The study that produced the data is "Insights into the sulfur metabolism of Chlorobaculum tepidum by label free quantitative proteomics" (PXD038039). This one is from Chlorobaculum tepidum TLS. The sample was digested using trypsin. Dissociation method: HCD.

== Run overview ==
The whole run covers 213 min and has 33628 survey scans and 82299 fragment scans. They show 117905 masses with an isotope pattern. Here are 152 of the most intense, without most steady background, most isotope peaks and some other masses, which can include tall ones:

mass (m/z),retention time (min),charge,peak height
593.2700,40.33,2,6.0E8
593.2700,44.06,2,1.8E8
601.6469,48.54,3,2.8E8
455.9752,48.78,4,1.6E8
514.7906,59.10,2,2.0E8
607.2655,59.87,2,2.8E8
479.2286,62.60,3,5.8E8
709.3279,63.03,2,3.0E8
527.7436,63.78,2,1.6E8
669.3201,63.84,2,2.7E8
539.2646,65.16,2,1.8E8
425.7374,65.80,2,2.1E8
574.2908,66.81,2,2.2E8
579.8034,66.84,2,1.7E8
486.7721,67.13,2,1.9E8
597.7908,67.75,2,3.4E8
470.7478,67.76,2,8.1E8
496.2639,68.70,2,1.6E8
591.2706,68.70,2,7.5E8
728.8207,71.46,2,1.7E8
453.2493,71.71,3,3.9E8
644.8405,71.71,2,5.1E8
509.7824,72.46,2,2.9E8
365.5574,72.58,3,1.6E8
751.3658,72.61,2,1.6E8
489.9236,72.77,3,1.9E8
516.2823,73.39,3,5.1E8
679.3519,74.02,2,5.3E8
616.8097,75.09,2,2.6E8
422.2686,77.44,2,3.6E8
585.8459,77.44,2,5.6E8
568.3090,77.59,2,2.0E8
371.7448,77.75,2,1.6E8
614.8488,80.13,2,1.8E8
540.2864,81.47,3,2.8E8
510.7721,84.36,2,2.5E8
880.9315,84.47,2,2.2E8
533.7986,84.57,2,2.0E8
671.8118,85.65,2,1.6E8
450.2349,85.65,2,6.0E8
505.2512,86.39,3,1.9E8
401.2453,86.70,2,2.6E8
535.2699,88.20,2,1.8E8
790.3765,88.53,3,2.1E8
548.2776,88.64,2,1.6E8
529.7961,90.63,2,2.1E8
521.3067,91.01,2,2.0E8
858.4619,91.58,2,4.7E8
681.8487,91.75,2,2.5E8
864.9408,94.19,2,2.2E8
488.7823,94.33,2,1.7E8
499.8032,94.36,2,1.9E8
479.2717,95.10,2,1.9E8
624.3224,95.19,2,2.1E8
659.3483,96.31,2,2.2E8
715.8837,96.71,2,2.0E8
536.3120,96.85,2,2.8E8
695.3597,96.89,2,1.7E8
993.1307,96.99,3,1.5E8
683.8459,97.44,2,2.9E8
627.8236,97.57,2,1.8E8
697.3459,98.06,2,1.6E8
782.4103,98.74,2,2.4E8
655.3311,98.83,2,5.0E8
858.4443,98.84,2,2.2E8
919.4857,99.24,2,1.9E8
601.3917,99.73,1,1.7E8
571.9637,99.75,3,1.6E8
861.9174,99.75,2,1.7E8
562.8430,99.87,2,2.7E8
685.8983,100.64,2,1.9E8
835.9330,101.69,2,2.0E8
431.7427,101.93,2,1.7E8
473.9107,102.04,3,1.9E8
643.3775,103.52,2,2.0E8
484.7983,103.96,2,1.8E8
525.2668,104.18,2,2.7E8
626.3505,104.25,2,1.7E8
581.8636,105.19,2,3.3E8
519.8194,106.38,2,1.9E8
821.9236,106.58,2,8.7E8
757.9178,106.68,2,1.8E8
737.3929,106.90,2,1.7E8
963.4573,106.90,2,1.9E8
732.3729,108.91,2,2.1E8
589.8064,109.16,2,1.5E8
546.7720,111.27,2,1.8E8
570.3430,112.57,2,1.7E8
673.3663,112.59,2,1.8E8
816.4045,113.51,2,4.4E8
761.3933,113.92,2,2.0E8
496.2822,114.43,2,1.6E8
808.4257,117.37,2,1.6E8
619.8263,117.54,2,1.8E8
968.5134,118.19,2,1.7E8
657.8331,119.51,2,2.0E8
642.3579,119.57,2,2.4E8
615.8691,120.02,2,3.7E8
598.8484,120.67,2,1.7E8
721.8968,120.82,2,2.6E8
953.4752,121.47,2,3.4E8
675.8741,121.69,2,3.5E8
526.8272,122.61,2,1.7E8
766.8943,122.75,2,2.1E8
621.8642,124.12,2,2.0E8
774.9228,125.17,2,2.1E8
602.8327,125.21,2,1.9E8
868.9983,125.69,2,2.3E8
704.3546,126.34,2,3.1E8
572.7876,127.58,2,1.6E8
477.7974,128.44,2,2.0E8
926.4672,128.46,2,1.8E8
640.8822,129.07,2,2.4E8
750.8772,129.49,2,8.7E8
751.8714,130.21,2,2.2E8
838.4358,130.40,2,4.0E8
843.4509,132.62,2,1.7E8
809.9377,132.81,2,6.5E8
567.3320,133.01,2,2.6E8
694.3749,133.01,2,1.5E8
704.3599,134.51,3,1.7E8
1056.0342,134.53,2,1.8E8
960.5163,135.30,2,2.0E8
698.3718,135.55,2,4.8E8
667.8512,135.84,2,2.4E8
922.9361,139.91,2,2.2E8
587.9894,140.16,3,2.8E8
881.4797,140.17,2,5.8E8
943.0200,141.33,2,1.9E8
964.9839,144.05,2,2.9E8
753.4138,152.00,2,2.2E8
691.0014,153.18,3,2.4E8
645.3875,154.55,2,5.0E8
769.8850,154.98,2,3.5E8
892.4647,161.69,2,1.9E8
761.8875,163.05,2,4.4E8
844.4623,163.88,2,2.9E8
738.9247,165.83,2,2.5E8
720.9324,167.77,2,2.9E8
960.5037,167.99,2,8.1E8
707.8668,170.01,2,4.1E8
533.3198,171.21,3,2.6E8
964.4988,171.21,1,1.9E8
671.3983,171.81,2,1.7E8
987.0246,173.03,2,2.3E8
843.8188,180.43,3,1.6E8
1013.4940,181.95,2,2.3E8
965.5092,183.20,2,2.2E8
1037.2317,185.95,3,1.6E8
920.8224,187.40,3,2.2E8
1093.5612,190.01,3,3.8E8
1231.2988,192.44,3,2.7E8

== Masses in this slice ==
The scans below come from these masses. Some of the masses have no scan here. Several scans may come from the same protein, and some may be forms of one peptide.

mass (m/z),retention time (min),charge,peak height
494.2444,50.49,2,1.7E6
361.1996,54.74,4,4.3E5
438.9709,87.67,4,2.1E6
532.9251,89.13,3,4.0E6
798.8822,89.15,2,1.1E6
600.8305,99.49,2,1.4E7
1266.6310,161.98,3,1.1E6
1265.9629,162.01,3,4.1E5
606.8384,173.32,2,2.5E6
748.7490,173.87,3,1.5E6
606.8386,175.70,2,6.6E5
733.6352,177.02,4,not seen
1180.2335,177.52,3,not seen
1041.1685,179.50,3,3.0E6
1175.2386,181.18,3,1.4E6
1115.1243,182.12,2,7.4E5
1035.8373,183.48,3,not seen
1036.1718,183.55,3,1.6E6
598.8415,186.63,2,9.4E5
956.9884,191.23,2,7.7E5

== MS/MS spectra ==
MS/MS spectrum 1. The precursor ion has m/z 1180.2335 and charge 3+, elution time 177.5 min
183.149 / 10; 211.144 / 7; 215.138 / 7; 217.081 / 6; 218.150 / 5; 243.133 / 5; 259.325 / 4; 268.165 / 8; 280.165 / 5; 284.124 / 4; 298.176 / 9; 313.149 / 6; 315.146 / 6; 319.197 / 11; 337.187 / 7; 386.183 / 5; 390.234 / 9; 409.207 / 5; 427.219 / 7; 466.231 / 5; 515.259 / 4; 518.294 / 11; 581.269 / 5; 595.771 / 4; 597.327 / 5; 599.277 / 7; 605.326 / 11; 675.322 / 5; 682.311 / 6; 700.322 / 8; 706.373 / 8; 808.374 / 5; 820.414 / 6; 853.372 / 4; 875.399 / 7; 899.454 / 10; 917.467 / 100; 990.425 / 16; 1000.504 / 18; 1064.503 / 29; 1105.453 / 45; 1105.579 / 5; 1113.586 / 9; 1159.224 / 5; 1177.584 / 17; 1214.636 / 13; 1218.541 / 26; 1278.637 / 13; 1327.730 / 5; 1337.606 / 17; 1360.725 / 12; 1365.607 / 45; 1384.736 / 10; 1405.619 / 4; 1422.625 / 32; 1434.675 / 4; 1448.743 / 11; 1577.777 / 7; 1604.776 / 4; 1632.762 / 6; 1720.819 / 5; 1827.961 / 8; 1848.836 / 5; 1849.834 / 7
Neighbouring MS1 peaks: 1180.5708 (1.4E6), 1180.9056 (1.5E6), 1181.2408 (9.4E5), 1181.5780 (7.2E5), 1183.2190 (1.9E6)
Candidate: FNREQAEDDLFGPLSEIEGLTLM(+15.99)PNTSGAATAK
Estimated confidence: 99%
Protein: Thiazole synthase (thiG, Q8KEJ1)
Assignments: 183.149 -> internal PL-CO | 211.144 -> internal PL | 215.138 -> internal LT | 217.081 -> internal SE | 218.150 -> y2 | 243.133 -> internal EI | 268.165 -> internal GPL | 280.165 -> internal PLS-H2O | 298.176 -> internal PLS | 313.149 -> internal PNT | 319.197 -> y3 | 390.234 -> y4 | 427.219 -> internal PLSE | 518.294 -> y6 | 605.326 -> y7 | 675.322 -> b5 | 706.373 -> y8 | 808.374 -> b14-NH3^2 | 820.414 -> y9 | 875.399 -> b7 | 899.454 -> y10-H2O | 917.467 -> y10 | 990.425 -> b8 | 1000.504 -> y11-CH4SO | 1064.503 -> y11 | 1105.453 -> b9 | 1113.586 -> y12-CH4SO | 1177.584 -> y12 | 1214.636 -> y13-CH4SO | 1218.541 -> b10 | 1278.637 -> y13 | 1337.606 -> a11 | 1365.607 -> b11 | 1384.736 -> y15-CH4SO | 1422.625 -> b12 | 1448.743 -> y15 | 1577.777 -> y16 | 1604.776 -> a14 | 1632.762 -> b14 | 1848.836 -> b16 | 1849.834 -> b16 isotope

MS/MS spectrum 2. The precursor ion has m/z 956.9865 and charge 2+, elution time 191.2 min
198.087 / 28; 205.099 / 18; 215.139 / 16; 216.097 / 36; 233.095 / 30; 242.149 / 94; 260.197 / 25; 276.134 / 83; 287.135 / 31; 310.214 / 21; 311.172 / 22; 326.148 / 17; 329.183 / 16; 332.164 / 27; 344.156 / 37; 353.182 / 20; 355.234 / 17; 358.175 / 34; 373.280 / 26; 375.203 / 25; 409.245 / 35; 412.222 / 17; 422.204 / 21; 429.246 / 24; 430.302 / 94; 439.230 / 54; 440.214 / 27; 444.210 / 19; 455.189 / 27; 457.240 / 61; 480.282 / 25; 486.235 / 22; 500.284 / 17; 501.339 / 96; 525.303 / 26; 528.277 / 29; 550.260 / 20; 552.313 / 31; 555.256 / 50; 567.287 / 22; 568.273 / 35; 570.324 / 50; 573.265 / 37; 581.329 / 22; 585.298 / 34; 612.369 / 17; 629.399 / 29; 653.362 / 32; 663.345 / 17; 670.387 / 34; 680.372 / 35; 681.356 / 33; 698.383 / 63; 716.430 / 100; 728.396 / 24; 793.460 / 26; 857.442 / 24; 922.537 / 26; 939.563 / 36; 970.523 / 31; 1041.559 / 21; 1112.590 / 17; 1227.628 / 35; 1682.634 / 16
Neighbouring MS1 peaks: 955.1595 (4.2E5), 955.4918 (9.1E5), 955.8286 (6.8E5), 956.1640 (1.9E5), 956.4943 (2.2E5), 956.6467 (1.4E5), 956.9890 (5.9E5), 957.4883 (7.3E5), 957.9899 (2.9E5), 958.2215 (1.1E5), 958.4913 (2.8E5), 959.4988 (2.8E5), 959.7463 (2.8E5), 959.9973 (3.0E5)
Candidate: (-17.03)-QVFQSLDAALEFTAYVK
Estimated confidence: 99%
Protein: Probable nicotinate-nucleotide pyrophosphorylase [carboxylating] (nadC, Q8KB55)
Assignments: 358.175 -> b3 | 409.245 -> y3 | 480.282 -> y4 | 486.235 -> b4 | 555.256 -> b5-H2O | 573.265 -> b5 | 581.329 -> y5 | 728.396 -> y6 | 857.442 -> y7 | 970.523 -> y8 | 1041.559 -> y9 | 1112.590 -> y10 | 1227.628 -> y11

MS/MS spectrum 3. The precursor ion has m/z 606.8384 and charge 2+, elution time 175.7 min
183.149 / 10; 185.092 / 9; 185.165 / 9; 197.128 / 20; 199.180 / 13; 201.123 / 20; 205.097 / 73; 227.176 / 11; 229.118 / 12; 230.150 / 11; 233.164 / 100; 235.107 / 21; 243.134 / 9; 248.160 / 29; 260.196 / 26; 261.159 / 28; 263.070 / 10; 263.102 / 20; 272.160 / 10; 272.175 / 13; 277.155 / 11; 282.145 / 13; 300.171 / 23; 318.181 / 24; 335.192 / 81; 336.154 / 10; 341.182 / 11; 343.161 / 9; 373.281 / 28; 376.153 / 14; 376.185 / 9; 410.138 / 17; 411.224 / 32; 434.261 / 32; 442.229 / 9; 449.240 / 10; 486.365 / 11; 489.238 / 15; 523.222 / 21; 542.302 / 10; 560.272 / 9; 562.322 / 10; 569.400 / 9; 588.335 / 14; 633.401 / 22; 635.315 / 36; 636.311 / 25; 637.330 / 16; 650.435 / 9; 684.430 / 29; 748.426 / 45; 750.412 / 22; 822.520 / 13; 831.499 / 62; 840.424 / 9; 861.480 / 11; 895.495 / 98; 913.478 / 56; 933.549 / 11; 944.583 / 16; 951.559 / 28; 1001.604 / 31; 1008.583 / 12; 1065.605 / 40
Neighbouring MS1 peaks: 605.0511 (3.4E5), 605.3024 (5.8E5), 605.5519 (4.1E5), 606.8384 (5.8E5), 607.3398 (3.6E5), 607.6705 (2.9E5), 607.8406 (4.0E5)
Candidate: FGLFDM(+15.99)ILIK
Estimated confidence: 99%
Protein: Probable nicotinate-nucleotide pyrophosphorylase [carboxylating] (nadC, Q8KB55)
Assignments: 205.097 -> b2 | 260.196 -> y2 | 300.171 -> b3-H2O | 318.181 -> b3 | 373.281 -> y3 | 376.153 -> internal DM(+15.99)I | 376.185 -> internal LFD | 410.138 -> internal FDM(+15.99) | 486.365 -> y4 | 489.238 -> internal DM(+15.99)IL | 523.222 -> internal LFDM(+15.99) | 569.400 -> y5-CH4SO | 633.401 -> y5 | 684.430 -> y6-CH4SO | 748.426 -> y6 | 831.499 -> y7-CH4SO | 895.495 -> y7 | 944.583 -> y8-CH4SO | 1001.604 -> y9-CH4SO | 1008.583 -> y8 | 1065.605 -> y9

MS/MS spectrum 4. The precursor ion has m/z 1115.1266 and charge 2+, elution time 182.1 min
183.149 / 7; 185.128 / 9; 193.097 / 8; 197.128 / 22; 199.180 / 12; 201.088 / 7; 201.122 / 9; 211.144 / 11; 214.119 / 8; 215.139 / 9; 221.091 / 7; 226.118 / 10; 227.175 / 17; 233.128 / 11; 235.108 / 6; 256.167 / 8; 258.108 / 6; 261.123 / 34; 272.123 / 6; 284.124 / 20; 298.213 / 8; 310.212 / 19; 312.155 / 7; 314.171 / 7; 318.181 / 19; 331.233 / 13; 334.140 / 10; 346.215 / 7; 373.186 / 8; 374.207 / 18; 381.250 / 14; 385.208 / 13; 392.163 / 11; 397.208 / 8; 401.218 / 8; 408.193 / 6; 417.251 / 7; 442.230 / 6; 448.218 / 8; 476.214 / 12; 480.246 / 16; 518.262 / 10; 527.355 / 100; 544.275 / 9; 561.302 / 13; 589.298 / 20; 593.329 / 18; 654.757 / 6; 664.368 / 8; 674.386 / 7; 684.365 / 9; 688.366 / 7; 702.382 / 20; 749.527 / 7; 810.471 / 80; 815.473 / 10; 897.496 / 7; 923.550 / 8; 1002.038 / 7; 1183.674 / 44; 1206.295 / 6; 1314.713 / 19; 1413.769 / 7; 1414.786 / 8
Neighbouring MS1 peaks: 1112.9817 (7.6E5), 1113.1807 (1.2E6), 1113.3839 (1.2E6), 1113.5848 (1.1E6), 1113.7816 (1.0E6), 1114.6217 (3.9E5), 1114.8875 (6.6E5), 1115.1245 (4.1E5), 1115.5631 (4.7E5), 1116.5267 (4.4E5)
Candidate: ILAAEGFIVMPYIPADPVLAK with an M+1 precursor
Estimated confidence: 99%
Protein: Thiazole synthase (thiG, Q8KEJ1)
Assignments: 183.149 -> internal IP-CO | 185.128 -> internal LA | 197.128 -> internal PV | 199.180 -> a2 | 201.088 -> internal AE | 201.122 -> y2-NH3 | 211.144 -> internal IP | 227.175 -> b2 | 233.128 -> internal PY-CO | 256.167 -> internal LAA | 258.108 -> internal AEG | 261.123 -> internal PY | 272.123 -> internal AAE | 284.124 -> internal PAD | 298.213 -> b3 | 310.212 -> internal PVL | 312.155 -> internal DPV | 318.181 -> internal GFI | 331.233 -> y3 | 334.140 -> internal EGF | 374.207 -> internal PYI | 381.250 -> internal PVLA | 385.208 -> internal LAAE | 392.163 -> internal MPY | 397.208 -> internal IPAD | 417.251 -> internal GFIV | 480.246 -> internal PADPV | 527.355 -> y5 | 593.329 -> internal PADPVL | 674.386 -> a7 | 684.365 -> b7-H2O | 702.382 -> b7 | 810.471 -> y8 | 815.473 -> b8 | 923.550 -> y9 | 1183.674 -> y11 | 1314.713 -> y12 | 1413.769 -> y13

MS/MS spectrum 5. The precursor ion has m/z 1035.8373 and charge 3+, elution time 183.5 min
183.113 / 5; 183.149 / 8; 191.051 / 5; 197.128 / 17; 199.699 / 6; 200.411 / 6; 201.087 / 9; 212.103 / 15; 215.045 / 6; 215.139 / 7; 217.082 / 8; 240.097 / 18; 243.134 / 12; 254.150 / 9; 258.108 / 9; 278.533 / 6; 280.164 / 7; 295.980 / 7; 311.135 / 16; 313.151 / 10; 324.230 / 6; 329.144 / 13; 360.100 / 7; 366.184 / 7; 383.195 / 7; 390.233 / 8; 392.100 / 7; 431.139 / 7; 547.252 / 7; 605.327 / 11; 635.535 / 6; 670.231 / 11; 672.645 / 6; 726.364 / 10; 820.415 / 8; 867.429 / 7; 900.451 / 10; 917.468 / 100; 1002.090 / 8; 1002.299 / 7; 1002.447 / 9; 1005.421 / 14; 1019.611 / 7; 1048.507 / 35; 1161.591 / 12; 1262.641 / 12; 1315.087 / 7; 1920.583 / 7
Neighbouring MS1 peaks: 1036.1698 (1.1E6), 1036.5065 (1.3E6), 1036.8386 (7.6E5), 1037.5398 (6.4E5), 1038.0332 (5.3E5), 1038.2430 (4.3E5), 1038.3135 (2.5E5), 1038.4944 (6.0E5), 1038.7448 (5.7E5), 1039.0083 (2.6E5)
Relative to scan 1, the neutral mass is about 433.19 Da lighter. Shared peaks include that scan's y4, y7, y9 and y10.
Candidate: EQAEDDLFGPLSEIEGLTLMPNTSGAATAK
Estimated confidence: 90%
Protein: Thiazole synthase (thiG, Q8KEJ1)
Assignments: 197.128 -> internal LT-H2O | 201.087 -> internal AE | 212.103 -> internal PN | 215.139 -> internal LT | 217.082 -> internal SE | 240.097 -> b2-H2O | 243.134 -> internal EI | 258.108 -> b2 | 311.135 -> b3-H2O | 313.151 -> internal PNT | 329.144 -> b3 | 360.100 -> internal EDD | 390.233 -> y4 | 431.139 -> internal AEDD | 605.327 -> y7 | 670.231 -> b6-H2O | 820.415 -> y9 | 917.468 -> y10 | 1005.421 -> b9 | 1048.507 -> y11 | 1161.591 -> y12 | 1262.641 -> y13

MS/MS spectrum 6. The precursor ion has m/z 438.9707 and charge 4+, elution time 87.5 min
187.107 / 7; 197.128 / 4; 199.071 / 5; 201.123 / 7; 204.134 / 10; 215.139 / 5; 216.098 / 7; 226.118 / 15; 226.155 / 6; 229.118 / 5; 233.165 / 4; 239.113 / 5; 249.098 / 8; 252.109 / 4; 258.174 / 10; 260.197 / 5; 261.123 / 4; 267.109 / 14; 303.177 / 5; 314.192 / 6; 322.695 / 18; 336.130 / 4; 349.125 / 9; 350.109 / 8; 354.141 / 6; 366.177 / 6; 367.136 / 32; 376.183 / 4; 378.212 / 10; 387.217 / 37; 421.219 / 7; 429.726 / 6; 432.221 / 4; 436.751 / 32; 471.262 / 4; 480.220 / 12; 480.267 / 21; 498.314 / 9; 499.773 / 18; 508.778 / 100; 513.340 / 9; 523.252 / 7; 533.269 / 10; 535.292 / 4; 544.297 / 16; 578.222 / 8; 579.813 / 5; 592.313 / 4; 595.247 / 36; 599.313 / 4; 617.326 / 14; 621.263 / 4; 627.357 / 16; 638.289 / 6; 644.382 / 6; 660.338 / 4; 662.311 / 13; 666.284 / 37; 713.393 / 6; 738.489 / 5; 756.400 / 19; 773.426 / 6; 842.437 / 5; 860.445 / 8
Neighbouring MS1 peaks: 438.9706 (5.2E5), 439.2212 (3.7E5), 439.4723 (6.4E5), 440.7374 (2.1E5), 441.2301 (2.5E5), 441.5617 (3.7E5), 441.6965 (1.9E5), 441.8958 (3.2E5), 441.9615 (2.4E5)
Candidate: DNHIDAAGSVEEAIRR
Estimated confidence: 99%
Protein: Probable nicotinate-nucleotide pyrophosphorylase [carboxylating] (nadC, Q8KB55)
Assignments: 187.107 -> internal SV | 201.123 -> internal ID-CO | 216.098 -> internal AGS | 229.118 -> internal ID | 252.109 -> internal NH | 258.174 -> y4^2 | 314.192 -> y2-NH3 | 322.695 -> y5^2 | 349.125 -> b3-H2O | 350.109 -> b3-NH3 | 366.177 -> internal HID | 367.136 -> b3 | 378.212 -> y6-H2O^2 | 387.217 -> y6^2 | 436.751 -> y7^2 | 471.262 -> y8-H2O^2 | 480.220 -> b4 | 480.267 -> y8^2 | 498.314 -> y4-NH3 | 499.773 -> y9-H2O^2 | 508.778 -> y9^2 | 535.292 -> y10-H2O^2 | 544.297 -> y10^2 | 578.222 -> b5-NH3 | 579.813 -> y11^2 | 595.247 -> b5 | 627.357 -> y5-NH3 | 638.289 -> a6 | 644.382 -> y5 | 666.284 -> b6 | 756.400 -> y6-NH3 | 773.426 -> y6

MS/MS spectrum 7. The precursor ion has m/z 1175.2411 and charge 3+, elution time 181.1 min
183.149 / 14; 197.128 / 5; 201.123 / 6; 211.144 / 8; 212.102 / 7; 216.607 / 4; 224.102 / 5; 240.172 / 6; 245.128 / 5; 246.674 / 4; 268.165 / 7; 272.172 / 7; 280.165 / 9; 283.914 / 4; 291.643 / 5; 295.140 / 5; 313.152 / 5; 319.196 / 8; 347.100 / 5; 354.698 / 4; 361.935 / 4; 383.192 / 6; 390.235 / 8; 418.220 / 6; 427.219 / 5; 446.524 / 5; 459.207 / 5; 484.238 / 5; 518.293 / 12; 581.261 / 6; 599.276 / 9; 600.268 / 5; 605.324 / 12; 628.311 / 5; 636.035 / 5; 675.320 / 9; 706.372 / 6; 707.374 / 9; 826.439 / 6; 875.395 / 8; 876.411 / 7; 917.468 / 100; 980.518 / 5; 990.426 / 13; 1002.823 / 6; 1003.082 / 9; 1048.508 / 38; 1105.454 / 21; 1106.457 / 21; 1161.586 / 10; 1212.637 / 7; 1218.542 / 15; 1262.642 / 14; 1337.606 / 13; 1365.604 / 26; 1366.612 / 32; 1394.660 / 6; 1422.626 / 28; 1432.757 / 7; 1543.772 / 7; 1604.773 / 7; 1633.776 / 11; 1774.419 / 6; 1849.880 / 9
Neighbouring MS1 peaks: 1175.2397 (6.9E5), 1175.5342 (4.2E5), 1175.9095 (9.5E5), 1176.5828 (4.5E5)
Candidate: FNREQAEDDLFGPLSEIEGLTLMPNTSGAATAK with an M+1 precursor
Estimated confidence: 99%
Protein: Thiazole synthase (thiG, Q8KEJ1)
Assignments: 183.149 -> internal PL-CO | 201.123 -> y2-NH3 | 211.144 -> internal PL | 212.102 -> internal PN | 268.165 -> internal GPL | 295.140 -> internal PNT-H2O | 313.152 -> internal PNT | 319.196 -> y3 | 390.235 -> y4 | 418.220 -> b3 | 427.219 -> internal PLSE | 459.207 -> internal SEIE | 518.293 -> y6 | 605.324 -> y7 | 675.320 -> b5 | 706.372 -> y8 | 707.374 -> y8 isotope | 875.395 -> b7 | 917.468 -> y10 | 990.426 -> b8 | 1048.508 -> y11 | 1105.454 -> b9 | 1106.457 -> b9 isotope | 1161.586 -> y12 | 1218.542 -> b10 | 1262.642 -> y13 | 1337.606 -> a11 | 1365.604 -> b11 | 1366.612 -> b11 isotope | 1422.626 -> b12 | 1432.757 -> y15 | 1543.772 -> y16-H2O

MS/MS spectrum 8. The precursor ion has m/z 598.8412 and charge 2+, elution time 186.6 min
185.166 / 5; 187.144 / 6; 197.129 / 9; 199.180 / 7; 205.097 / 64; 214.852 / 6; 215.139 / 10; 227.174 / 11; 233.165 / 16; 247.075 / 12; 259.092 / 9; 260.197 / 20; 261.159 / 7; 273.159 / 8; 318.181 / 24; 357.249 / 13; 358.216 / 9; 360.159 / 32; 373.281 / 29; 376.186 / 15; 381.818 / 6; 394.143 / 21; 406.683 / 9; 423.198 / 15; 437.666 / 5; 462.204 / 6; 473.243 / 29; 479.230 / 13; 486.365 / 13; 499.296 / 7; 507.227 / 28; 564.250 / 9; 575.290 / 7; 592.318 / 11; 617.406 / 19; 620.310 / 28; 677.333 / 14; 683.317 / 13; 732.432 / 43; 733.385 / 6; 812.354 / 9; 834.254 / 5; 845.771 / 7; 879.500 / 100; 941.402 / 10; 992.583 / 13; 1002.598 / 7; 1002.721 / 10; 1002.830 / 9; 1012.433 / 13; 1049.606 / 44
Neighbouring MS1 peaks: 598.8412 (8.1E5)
Against scan 3, this peptide measures about 15.99 Da lighter. Shared peaks include scan 3's b2, b3, y2, y3 and y4. Shifted by that mass: that scan's y5 to 617.406, y6 to 732.432, y7 to 879.500, y8 to 992.583, y9 to 1049.606.
Candidate: FGLFDMILIK
Estimated confidence: 99%
Protein: Probable nicotinate-nucleotide pyrophosphorylase [carboxylating] (nadC, Q8KB55)
Assignments: 199.180 -> internal IL-CO | 205.097 -> b2 | 227.174 -> internal IL | 233.165 -> internal LF-CO | 247.075 -> internal DM | 260.197 -> y2 | 261.159 -> internal LF | 318.181 -> b3 | 358.216 -> internal MIL | 360.159 -> internal DMI | 373.281 -> y3 | 376.186 -> internal LFD | 394.143 -> internal FDM | 473.243 -> internal DMIL | 486.365 -> y4 | 507.227 -> internal LFDM | 617.406 -> y5 | 732.432 -> y6 | 879.500 -> y7 | 992.583 -> y8 | 1049.606 -> y9

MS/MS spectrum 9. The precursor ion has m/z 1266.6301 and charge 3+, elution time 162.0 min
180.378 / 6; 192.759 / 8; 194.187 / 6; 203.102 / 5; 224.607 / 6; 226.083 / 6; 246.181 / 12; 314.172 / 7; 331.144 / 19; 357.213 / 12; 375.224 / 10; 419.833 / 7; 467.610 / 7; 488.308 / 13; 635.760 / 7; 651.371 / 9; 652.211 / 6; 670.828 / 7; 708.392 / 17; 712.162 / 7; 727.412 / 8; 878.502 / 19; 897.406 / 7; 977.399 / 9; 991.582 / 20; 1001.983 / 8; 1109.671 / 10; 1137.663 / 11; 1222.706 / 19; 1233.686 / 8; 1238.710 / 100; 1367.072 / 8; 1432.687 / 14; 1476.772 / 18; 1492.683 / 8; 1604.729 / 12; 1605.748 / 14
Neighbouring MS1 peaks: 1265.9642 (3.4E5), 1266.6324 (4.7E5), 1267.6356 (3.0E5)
Candidate: AMQLALEEDRFQGDITTEATVDQNQLGLGYIEVK with an M+2 precursor
Estimated confidence: 90%
Protein: Probable nicotinate-nucleotide pyrophosphorylase [carboxylating] (nadC, Q8KB55)
Assignments: 246.181 -> y2 | 314.172 -> internal ALE | 331.144 -> b3 | 357.213 -> y3-H2O | 375.224 -> y3 | 488.308 -> y4 | 651.371 -> y5 | 708.392 -> y6 | 878.502 -> y8 | 991.582 -> y9 | 1233.686 -> y11 | 1432.687 -> b12 | 1476.772 -> y13 | 1604.729 -> b14

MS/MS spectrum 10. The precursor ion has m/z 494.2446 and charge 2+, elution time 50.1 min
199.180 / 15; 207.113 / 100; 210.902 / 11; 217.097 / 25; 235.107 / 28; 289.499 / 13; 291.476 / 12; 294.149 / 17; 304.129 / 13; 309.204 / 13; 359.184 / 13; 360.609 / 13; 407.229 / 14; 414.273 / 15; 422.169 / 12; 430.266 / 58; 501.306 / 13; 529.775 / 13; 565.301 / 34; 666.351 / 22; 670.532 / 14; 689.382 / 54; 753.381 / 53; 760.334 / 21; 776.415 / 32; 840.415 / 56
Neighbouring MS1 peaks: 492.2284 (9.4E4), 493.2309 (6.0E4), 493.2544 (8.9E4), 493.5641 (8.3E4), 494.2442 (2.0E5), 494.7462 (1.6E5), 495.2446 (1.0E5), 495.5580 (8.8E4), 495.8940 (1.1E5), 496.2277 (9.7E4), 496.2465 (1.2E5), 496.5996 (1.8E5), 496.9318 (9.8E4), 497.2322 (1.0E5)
Candidate: FSSTSAM(+15.99)IK
Estimated confidence: 99%
Protein: Thiazole synthase (thiG, Q8KEJ1)
Assignments: 207.113 -> a2 | 217.097 -> b2-H2O | 235.107 -> b2 | 294.149 -> a3 | 304.129 -> b3-H2O | 407.229 -> y3 | 414.273 -> y4-CH4SO | 501.306 -> y5-CH4SO | 565.301 -> y5 | 666.351 -> y6 | 689.382 -> y7-CH4SO | 753.381 -> y7 | 776.415 -> y8-CH4SO | 840.415 -> y8

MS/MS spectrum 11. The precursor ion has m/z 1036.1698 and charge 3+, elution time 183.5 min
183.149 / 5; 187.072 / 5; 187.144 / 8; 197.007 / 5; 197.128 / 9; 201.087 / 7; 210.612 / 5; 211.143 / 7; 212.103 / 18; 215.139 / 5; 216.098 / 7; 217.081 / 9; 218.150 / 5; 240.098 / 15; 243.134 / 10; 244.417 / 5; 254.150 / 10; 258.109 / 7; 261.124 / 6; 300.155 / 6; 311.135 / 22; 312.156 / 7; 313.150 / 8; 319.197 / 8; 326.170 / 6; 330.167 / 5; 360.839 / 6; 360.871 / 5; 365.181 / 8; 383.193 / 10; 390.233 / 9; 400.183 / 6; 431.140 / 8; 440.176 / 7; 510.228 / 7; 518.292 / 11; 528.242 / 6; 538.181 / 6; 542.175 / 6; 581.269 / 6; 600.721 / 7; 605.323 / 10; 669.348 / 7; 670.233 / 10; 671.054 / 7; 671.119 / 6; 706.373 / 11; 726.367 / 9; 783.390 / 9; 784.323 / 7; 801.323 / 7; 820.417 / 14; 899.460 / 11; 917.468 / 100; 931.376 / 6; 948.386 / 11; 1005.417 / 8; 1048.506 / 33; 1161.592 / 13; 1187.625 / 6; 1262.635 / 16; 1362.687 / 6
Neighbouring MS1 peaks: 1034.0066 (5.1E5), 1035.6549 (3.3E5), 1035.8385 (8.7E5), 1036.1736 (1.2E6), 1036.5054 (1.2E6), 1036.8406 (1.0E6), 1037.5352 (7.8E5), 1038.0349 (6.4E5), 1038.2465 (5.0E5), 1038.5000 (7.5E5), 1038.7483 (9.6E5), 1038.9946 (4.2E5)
Candidate: EQAEDDLFGPLSEIEGLTLMPNTSGAATAK with an M+1 precursor
Estimated confidence: 99%
Protein: Thiazole synthase (thiG, Q8KEJ1)
Assignments: 183.149 -> internal PL-CO | 187.072 -> internal EG | 187.144 -> internal LT-CO | 197.128 -> internal LT-H2O | 201.087 -> internal AE | 211.143 -> internal PL | 212.103 -> internal PN | 215.139 -> internal LT | 216.098 -> internal NT | 217.081 -> internal SE | 218.150 -> y2 | 240.098 -> b2-H2O | 243.134 -> internal EI | 258.109 -> b2 | 300.155 -> internal IEG | 311.135 -> b3-H2O | 312.156 -> internal LSE-H2O | 313.150 -> internal PNT | 319.197 -> y3 | 330.167 -> internal LSE | 390.233 -> y4 | 400.183 -> internal PNTS | 431.140 -> internal AEDD | 440.176 -> b4-H2O | 518.292 -> y6 | 528.242 -> internal PNTSGA | 605.323 -> y7 | 669.348 -> internal PLSEIE | 670.233 -> b6-H2O | 706.373 -> y8 | 801.323 -> b7 | 820.417 -> y9 | 899.460 -> y10-H2O | 917.468 -> y10 | 931.376 -> b8-NH3 | 948.386 -> b8 | 1005.417 -> b9 | 1048.506 -> y11 | 1161.592 -> y12 | 1262.635 -> y13

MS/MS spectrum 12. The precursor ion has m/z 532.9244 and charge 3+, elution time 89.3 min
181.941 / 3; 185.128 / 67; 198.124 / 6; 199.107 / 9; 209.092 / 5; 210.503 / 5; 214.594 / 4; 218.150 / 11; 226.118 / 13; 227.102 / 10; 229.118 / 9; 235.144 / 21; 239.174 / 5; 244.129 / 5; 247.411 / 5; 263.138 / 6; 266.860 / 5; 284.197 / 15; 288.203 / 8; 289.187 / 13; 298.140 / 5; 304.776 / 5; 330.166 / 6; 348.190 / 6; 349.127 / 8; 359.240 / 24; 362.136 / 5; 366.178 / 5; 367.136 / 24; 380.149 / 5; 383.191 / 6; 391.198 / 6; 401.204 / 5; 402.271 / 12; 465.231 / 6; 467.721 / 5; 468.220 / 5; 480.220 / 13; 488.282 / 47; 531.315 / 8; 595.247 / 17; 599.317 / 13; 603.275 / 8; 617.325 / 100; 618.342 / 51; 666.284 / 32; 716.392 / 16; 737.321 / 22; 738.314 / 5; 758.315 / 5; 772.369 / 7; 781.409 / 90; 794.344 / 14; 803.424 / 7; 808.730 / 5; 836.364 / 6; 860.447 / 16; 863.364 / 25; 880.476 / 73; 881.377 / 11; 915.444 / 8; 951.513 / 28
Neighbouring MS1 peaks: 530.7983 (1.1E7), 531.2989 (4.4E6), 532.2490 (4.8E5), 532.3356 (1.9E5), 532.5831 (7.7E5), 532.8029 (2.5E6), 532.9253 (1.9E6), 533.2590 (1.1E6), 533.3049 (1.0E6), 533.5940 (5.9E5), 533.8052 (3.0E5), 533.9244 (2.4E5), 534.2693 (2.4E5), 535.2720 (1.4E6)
Compared with scan 6, the neutral mass is about 156.10 Da lighter. Recurring here: that scan's b3, b4, b5 and b6. Moved by the same mass: that scan's y5 to 488.282 (y4 here), y6 to 617.325 (y5 here).
Candidate: DNHIDAAGSVEEAIR
Estimated confidence: 99%
Protein: Probable nicotinate-nucleotide pyrophosphorylase [carboxylating] (nadC, Q8KB55)
Assignments: 226.118 -> internal GSV-H2O | 229.118 -> internal ID | 244.129 -> internal GSV | 288.203 -> y2 | 349.127 -> b3-H2O | 359.240 -> y3 | 366.178 -> internal HID | 367.136 -> b3 | 480.220 -> b4 | 488.282 -> y4 | 595.247 -> b5 | 599.317 -> y5-H2O | 617.325 -> y5 | 666.284 -> b6 | 716.392 -> y6 | 737.321 -> b7 | 794.344 -> b8 | 803.424 -> y7 | 860.447 -> y8 | 863.364 -> b9-H2O | 881.377 -> b9
Probably mixed in: LAVYSEIAAK (2+), giving 185.128 -> b2 | 218.150 -> y2 | 284.197 -> b3 | 289.187 -> y3 | 402.271 -> y4 | 531.315 -> y5 | 618.342 -> y6 | 781.409 -> y7 | 880.476 -> y8 | 951.513 -> y9

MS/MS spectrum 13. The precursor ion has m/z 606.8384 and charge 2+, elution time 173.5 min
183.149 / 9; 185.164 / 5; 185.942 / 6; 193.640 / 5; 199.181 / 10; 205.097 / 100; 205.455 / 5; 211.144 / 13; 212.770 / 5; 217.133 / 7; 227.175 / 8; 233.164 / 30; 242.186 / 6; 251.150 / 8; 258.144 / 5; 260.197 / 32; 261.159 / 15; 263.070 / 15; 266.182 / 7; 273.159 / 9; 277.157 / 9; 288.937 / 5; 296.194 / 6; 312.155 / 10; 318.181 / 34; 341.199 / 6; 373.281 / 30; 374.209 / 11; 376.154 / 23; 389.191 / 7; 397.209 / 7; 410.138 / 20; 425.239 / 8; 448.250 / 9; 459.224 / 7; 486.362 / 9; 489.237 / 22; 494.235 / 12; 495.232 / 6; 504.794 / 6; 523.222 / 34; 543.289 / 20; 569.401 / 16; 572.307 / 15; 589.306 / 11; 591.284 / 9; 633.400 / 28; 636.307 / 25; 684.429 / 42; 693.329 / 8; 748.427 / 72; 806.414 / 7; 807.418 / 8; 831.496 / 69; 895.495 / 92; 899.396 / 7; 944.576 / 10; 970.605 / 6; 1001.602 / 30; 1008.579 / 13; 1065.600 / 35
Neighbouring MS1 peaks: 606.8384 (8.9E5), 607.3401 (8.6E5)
The same precursor as scan 3, but 2 min earlier. Recurring here: scan 3's y2, y3, y4, y5, y6, y7, y8 and y9.
Candidate: FGLFDM(+15.99)ILIK
Estimated confidence: 99%
Protein: Probable nicotinate-nucleotide pyrophosphorylase [carboxylating] (nadC, Q8KB55)
Assignments: 199.181 -> internal IL-CO | 205.097 -> b2 | 227.175 -> internal IL | 233.164 -> internal LF-CO | 242.186 -> y2-H2O | 260.197 -> y2 | 261.159 -> internal LF | 263.070 -> internal DM(+15.99) | 318.181 -> b3 | 373.281 -> y3 | 374.209 -> internal M(+15.99)IL | 376.154 -> internal DM(+15.99)I | 410.138 -> internal FDM(+15.99) | 448.250 -> y7^2 | 486.362 -> y4 | 489.237 -> internal DM(+15.99)IL | 504.794 -> y8^2 | 523.222 -> internal LFDM(+15.99) | 569.401 -> y5-CH4SO | 633.400 -> y5 | 684.429 -> y6-CH4SO | 748.427 -> y6 | 831.496 -> y7-CH4SO | 895.495 -> y7 | 944.576 -> y8-CH4SO | 1001.602 -> y9-CH4SO | 1008.579 -> y8 | 1065.600 -> y9

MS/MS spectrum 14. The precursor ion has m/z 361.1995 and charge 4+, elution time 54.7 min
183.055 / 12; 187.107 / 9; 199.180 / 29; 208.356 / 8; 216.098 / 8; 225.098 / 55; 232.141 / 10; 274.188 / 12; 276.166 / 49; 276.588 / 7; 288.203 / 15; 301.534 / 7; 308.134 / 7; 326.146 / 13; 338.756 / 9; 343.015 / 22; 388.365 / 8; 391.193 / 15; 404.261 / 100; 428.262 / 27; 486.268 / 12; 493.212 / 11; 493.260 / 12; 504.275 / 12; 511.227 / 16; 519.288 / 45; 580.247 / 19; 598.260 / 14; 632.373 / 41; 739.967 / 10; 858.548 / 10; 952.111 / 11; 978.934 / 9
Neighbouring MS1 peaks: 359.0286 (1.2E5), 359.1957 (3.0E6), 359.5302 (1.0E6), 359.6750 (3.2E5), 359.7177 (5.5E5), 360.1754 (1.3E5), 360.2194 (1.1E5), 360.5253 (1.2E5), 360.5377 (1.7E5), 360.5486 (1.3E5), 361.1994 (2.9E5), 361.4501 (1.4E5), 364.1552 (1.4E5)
Candidate: VSHTNASILDTRK
Estimated confidence: 90%
Protein: Probable nicotinate-nucleotide pyrophosphorylase [carboxylating] (nadC, Q8KB55)
Assignments: 187.107 -> b2 | 308.134 -> internal SHT-H2O | 326.146 -> internal SHT | 404.261 -> y3 | 486.268 -> internal LDTR | 519.288 -> y4 | 632.373 -> y5

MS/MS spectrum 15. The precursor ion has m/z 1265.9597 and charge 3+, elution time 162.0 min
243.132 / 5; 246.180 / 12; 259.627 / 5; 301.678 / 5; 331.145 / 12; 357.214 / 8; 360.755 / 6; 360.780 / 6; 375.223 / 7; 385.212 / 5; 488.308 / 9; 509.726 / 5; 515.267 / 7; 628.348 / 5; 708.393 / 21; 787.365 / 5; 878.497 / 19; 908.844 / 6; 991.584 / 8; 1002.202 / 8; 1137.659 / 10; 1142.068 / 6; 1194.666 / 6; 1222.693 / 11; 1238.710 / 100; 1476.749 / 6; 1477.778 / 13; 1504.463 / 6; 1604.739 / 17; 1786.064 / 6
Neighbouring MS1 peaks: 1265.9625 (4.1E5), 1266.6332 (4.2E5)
Candidate: AMQLALEEDRFQGDITTEATVDQNQLGLGYIEVK
Estimated confidence: 90%
Protein: Probable nicotinate-nucleotide pyrophosphorylase [carboxylating] (nadC, Q8KB55)
Assignments: 246.180 -> y2 | 331.145 -> b3 | 357.214 -> y3-H2O | 375.223 -> y3 | 488.308 -> y4 | 515.267 -> b5 | 628.348 -> b6 | 708.393 -> y6 | 878.497 -> y8 | 991.584 -> y9 | 1604.739 -> b14

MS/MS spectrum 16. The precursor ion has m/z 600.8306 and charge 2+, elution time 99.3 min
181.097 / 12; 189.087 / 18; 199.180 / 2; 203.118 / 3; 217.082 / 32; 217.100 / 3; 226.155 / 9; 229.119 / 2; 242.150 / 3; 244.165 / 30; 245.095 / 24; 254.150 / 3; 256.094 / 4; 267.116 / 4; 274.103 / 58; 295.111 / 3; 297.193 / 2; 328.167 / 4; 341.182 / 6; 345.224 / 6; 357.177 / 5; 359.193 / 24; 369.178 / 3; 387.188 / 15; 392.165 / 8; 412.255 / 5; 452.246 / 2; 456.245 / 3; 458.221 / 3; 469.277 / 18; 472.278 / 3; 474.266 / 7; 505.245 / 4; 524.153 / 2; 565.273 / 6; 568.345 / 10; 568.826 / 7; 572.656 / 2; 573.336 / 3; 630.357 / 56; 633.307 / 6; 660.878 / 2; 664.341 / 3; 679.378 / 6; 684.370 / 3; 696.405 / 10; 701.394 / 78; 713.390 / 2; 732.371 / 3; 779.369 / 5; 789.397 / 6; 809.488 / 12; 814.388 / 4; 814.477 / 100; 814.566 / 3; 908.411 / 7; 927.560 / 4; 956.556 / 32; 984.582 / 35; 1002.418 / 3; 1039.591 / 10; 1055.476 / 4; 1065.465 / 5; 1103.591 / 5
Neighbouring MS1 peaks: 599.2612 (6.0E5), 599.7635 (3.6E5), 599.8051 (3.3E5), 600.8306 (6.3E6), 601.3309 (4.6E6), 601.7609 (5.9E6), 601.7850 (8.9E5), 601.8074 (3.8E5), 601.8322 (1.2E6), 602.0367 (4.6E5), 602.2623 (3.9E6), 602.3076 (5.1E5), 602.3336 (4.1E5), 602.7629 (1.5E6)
Candidate: SEGIIAGVEVAR
Estimated confidence: 99%
Protein: Probable nicotinate-nucleotide pyrophosphorylase [carboxylating] (nadC, Q8KB55)
Assignments: 189.087 -> a2 | 217.082 -> b2 | 229.119 -> internal VE | 242.150 -> internal IAG | 256.094 -> b3-H2O | 274.103 -> b3 | 345.224 -> y3 | 357.177 -> internal AGVE | 359.193 -> a4 | 369.178 -> b4-H2O | 387.188 -> b4 | 474.266 -> y4 | 573.336 -> y5 | 630.357 -> y6 | 684.370 -> y7-NH3 | 701.394 -> y7 | 814.477 -> y8 | 927.560 -> y9 | 984.582 -> y10
Probably mixed in: M(+15.99)FEDVFNER (2+), giving 295.111 -> b2 | 565.273 -> y4 | 664.341 -> y5 | 779.369 -> y6 | 908.411 -> y7 | 1055.476 -> y8

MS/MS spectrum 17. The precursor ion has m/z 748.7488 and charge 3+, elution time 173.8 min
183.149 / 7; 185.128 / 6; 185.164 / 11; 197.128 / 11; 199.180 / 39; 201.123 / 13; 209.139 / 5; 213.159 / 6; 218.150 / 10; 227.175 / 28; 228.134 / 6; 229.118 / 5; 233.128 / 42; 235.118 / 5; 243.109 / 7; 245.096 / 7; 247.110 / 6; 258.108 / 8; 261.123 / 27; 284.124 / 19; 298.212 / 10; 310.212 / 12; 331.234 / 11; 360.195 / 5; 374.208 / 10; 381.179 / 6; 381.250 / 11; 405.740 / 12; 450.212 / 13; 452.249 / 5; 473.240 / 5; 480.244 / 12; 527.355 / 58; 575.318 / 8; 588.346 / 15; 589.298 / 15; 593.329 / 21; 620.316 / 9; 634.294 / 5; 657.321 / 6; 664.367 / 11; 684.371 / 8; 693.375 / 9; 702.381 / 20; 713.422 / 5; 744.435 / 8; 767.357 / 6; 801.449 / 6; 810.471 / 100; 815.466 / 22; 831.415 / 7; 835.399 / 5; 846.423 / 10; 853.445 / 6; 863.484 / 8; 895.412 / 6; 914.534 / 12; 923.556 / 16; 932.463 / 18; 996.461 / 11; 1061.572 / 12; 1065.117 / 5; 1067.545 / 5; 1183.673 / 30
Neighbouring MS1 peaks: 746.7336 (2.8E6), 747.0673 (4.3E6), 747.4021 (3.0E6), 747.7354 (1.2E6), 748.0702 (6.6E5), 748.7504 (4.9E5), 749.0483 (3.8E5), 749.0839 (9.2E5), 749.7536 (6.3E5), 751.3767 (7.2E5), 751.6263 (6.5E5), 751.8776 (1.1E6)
Candidate: ILAAEGFIVM(+15.99)PYIPADPVLAK
Estimated confidence: 99%
Protein: Thiazole synthase (thiG, Q8KEJ1)
Assignments: 185.128 -> internal LA | 185.164 -> internal IV-CO | 197.128 -> internal PV | 199.180 -> a2 | 201.123 -> y2-NH3 | 213.159 -> internal IV | 218.150 -> y2 | 227.175 -> b2 | 233.128 -> internal PY-CO | 245.096 -> internal M(+15.99)P | 247.110 -> internal VM(+15.99) | 258.108 -> internal AEG | 261.123 -> internal PY | 284.124 -> internal PAD | 298.212 -> b3 | 310.212 -> internal PVL | 331.234 -> y3 | 360.195 -> internal IVM(+15.99) | 374.208 -> internal PYI | 381.179 -> internal PADP | 381.250 -> internal PVLA | 405.740 -> y8^2 | 480.244 -> internal PADPV | 527.355 -> y5 | 593.329 -> internal PADPVL | 657.321 -> internal PYIPAD | 684.371 -> b7-H2O | 702.381 -> b7 | 713.422 -> y7 | 810.471 -> y8 | 815.466 -> b8 | 914.534 -> b9 | 923.556 -> y9 | 1061.572 -> b10 | 1183.673 -> y11

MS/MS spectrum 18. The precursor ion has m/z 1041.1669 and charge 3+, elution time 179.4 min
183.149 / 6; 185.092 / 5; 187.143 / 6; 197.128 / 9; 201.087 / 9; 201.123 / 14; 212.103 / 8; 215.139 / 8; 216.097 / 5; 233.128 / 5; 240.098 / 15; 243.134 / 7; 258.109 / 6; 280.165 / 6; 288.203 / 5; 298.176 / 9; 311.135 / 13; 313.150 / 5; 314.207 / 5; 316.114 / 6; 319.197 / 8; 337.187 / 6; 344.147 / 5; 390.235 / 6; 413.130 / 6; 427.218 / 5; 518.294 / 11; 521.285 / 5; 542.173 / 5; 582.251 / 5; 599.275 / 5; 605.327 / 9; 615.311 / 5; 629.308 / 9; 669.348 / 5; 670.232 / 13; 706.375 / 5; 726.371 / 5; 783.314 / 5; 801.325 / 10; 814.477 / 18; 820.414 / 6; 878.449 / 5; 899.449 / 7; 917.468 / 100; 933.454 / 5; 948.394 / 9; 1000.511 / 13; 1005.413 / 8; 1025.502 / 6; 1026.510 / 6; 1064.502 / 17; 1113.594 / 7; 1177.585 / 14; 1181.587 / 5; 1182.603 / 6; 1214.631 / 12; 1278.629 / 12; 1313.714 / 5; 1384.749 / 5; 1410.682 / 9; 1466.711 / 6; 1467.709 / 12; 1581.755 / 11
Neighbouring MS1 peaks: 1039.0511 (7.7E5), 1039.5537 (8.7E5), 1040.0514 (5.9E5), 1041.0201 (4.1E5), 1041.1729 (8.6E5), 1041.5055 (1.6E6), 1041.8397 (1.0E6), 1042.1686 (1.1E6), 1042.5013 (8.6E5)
Compared with scan 5, the neutral mass is about 15.99 Da heavier. Shared peaks include scan 5's b2, b9, y4, y7, y9 and y10. Shifted by that mass: that scan's y11 to 1064.502, y12 to 1177.585, y13 to 1278.629.
Candidate: EQAEDDLFGPLSEIEGLTLM(+15.99)PNTSGAATAK
Estimated confidence: 90%
Protein: Thiazole synthase (thiG, Q8KEJ1)
Assignments: 187.143 -> internal LT-CO | 197.128 -> internal LT-H2O | 201.087 -> internal AE | 201.123 -> y2-NH3 | 212.103 -> internal PN | 215.139 -> internal LT | 216.097 -> internal NT | 240.098 -> b2-H2O | 243.134 -> internal EI | 258.109 -> b2 | 280.165 -> internal PLS-H2O | 298.176 -> internal PLS | 311.135 -> b3-H2O | 313.150 -> internal PNT | 316.114 -> internal AED | 319.197 -> y3 | 344.147 -> internal DDL | 390.235 -> y4 | 427.218 -> internal PLSE | 518.294 -> y6 | 605.327 -> y7 | 669.348 -> internal PLSEIE | 670.232 -> b6-H2O | 706.375 -> y8 | 783.314 -> b7-H2O | 801.325 -> b7 | 820.414 -> y9 | 899.449 -> y10-H2O | 917.468 -> y10 | 948.394 -> b8 | 1000.511 -> y11-CH4SO | 1005.413 -> b9 | 1064.502 -> y11 | 1113.594 -> y12-CH4SO | 1177.585 -> y12 | 1214.631 -> y13-CH4SO | 1278.629 -> y13 | 1384.749 -> y15-CH4SO
Probably mixed in: TVLWNGPMGVFEIDQFAR (2+), giving 314.207 -> b3 | 521.285 -> y4 | 1025.502 -> y8 | 1181.587 -> y10 | 1466.711 -> y13

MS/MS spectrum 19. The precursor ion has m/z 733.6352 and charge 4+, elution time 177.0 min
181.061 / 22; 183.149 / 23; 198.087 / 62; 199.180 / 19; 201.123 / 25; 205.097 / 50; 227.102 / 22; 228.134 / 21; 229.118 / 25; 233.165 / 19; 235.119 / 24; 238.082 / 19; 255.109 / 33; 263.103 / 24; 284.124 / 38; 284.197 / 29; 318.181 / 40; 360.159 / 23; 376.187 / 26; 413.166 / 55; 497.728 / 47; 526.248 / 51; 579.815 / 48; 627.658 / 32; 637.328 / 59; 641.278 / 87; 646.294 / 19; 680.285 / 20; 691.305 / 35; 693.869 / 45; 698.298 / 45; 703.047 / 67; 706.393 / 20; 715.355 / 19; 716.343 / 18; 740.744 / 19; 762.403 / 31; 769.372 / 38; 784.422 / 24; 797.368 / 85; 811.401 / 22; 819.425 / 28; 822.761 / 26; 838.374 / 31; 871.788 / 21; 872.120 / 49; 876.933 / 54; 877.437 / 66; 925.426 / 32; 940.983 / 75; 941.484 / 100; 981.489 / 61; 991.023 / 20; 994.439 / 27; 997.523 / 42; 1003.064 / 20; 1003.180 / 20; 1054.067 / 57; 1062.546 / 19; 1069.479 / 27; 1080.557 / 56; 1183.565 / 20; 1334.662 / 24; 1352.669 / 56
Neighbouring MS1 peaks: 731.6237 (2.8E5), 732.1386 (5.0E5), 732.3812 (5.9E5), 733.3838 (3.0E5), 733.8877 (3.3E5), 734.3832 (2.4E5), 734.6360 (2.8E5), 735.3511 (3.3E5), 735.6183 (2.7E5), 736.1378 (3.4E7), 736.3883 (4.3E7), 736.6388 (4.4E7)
Candidate: FGLFDMILIKDNHIDAAGSVEEAIRR with an M+1 precursor
Estimated confidence: 99%
Protein: Probable nicotinate-nucleotide pyrophosphorylase [carboxylating] (nadC, Q8KB55)
Assignments: 205.097 -> b2 | 318.181 -> b3 | 360.159 -> internal DMI | 376.187 -> internal LFD | 579.815 -> y11^2 | 627.658 -> y17^3 | 637.328 -> y12^2 | 693.869 -> y13^2 | 703.047 -> y19^3 | 740.744 -> y20^3 | 762.403 -> y14^2 | 784.422 -> y21^3 | 819.425 -> y15^2 | 822.761 -> y22^3 | 871.788 -> y23^3 | 872.120 -> y23^3 isotope | 876.933 -> y16^2 | 877.437 -> y16^2 isotope | 940.983 -> y17^2 | 941.484 -> y17^2 isotope | 997.523 -> y18^2 | 1054.067 -> y19^2

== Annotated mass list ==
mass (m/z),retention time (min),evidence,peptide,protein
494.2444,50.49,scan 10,FSSTSAM(+15.99)IK,thiG
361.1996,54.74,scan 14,VSHTNASILDTRK,nadC
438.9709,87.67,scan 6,DNHIDAAGSVEEAIRR,nadC
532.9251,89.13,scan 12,DNHIDAAGSVEEAIR,nadC
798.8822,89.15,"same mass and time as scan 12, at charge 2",DNHIDAAGSVEEAIR,nadC
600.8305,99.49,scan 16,SEGIIAGVEVAR,nadC
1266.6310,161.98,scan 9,AMQLALEEDRFQGDITTEATVDQNQLGLGYIEVK with an M+2 precursor,nadC
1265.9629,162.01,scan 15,AMQLALEEDRFQGDITTEATVDQNQLGLGYIEVK,nadC
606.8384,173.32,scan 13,FGLFDM(+15.99)ILIK,nadC
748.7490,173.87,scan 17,ILAAEGFIVM(+15.99)PYIPADPVLAK,thiG
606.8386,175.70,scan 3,FGLFDM(+15.99)ILIK,nadC
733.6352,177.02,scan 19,FGLFDMILIKDNHIDAAGSVEEAIRR with an M+1 precursor,nadC
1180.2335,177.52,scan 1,FNREQAEDDLFGPLSEIEGLTLM(+15.99)PNTSGAATAK,thiG
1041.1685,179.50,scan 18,EQAEDDLFGPLSEIEGLTLM(+15.99)PNTSGAATAK,thiG
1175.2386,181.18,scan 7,FNREQAEDDLFGPLSEIEGLTLMPNTSGAATAK with an M+1 precursor,thiG
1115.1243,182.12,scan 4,ILAAEGFIVMPYIPADPVLAK with an M+1 precursor,thiG
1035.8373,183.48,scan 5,EQAEDDLFGPLSEIEGLTLMPNTSGAATAK,thiG
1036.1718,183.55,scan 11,EQAEDDLFGPLSEIEGLTLMPNTSGAATAK with an M+1 precursor,thiG
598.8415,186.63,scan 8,FGLFDMILIK,nadC
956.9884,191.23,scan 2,(-17.03)-QVFQSLDAALEFTAYVK,nadC

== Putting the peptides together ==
- Scans 1, 4, 5, 7, 10, 11, 17 and 18: 4 peptides of Thiazole synthase (thiG, Q8KEJ1). These scans cover residues 22-30, 47-79 and 121-141 of its 259 residues.
- Scans 2, 3, 6, 8, 9, 12, 13, 14, 15, 16 and 19: 8 peptides of Probable nicotinate-nucleotide pyrophosphorylase [carboxylating] (nadC, Q8KB55). These scans cover residues 24-86, 135-147 and 170-195 of its 300 residues.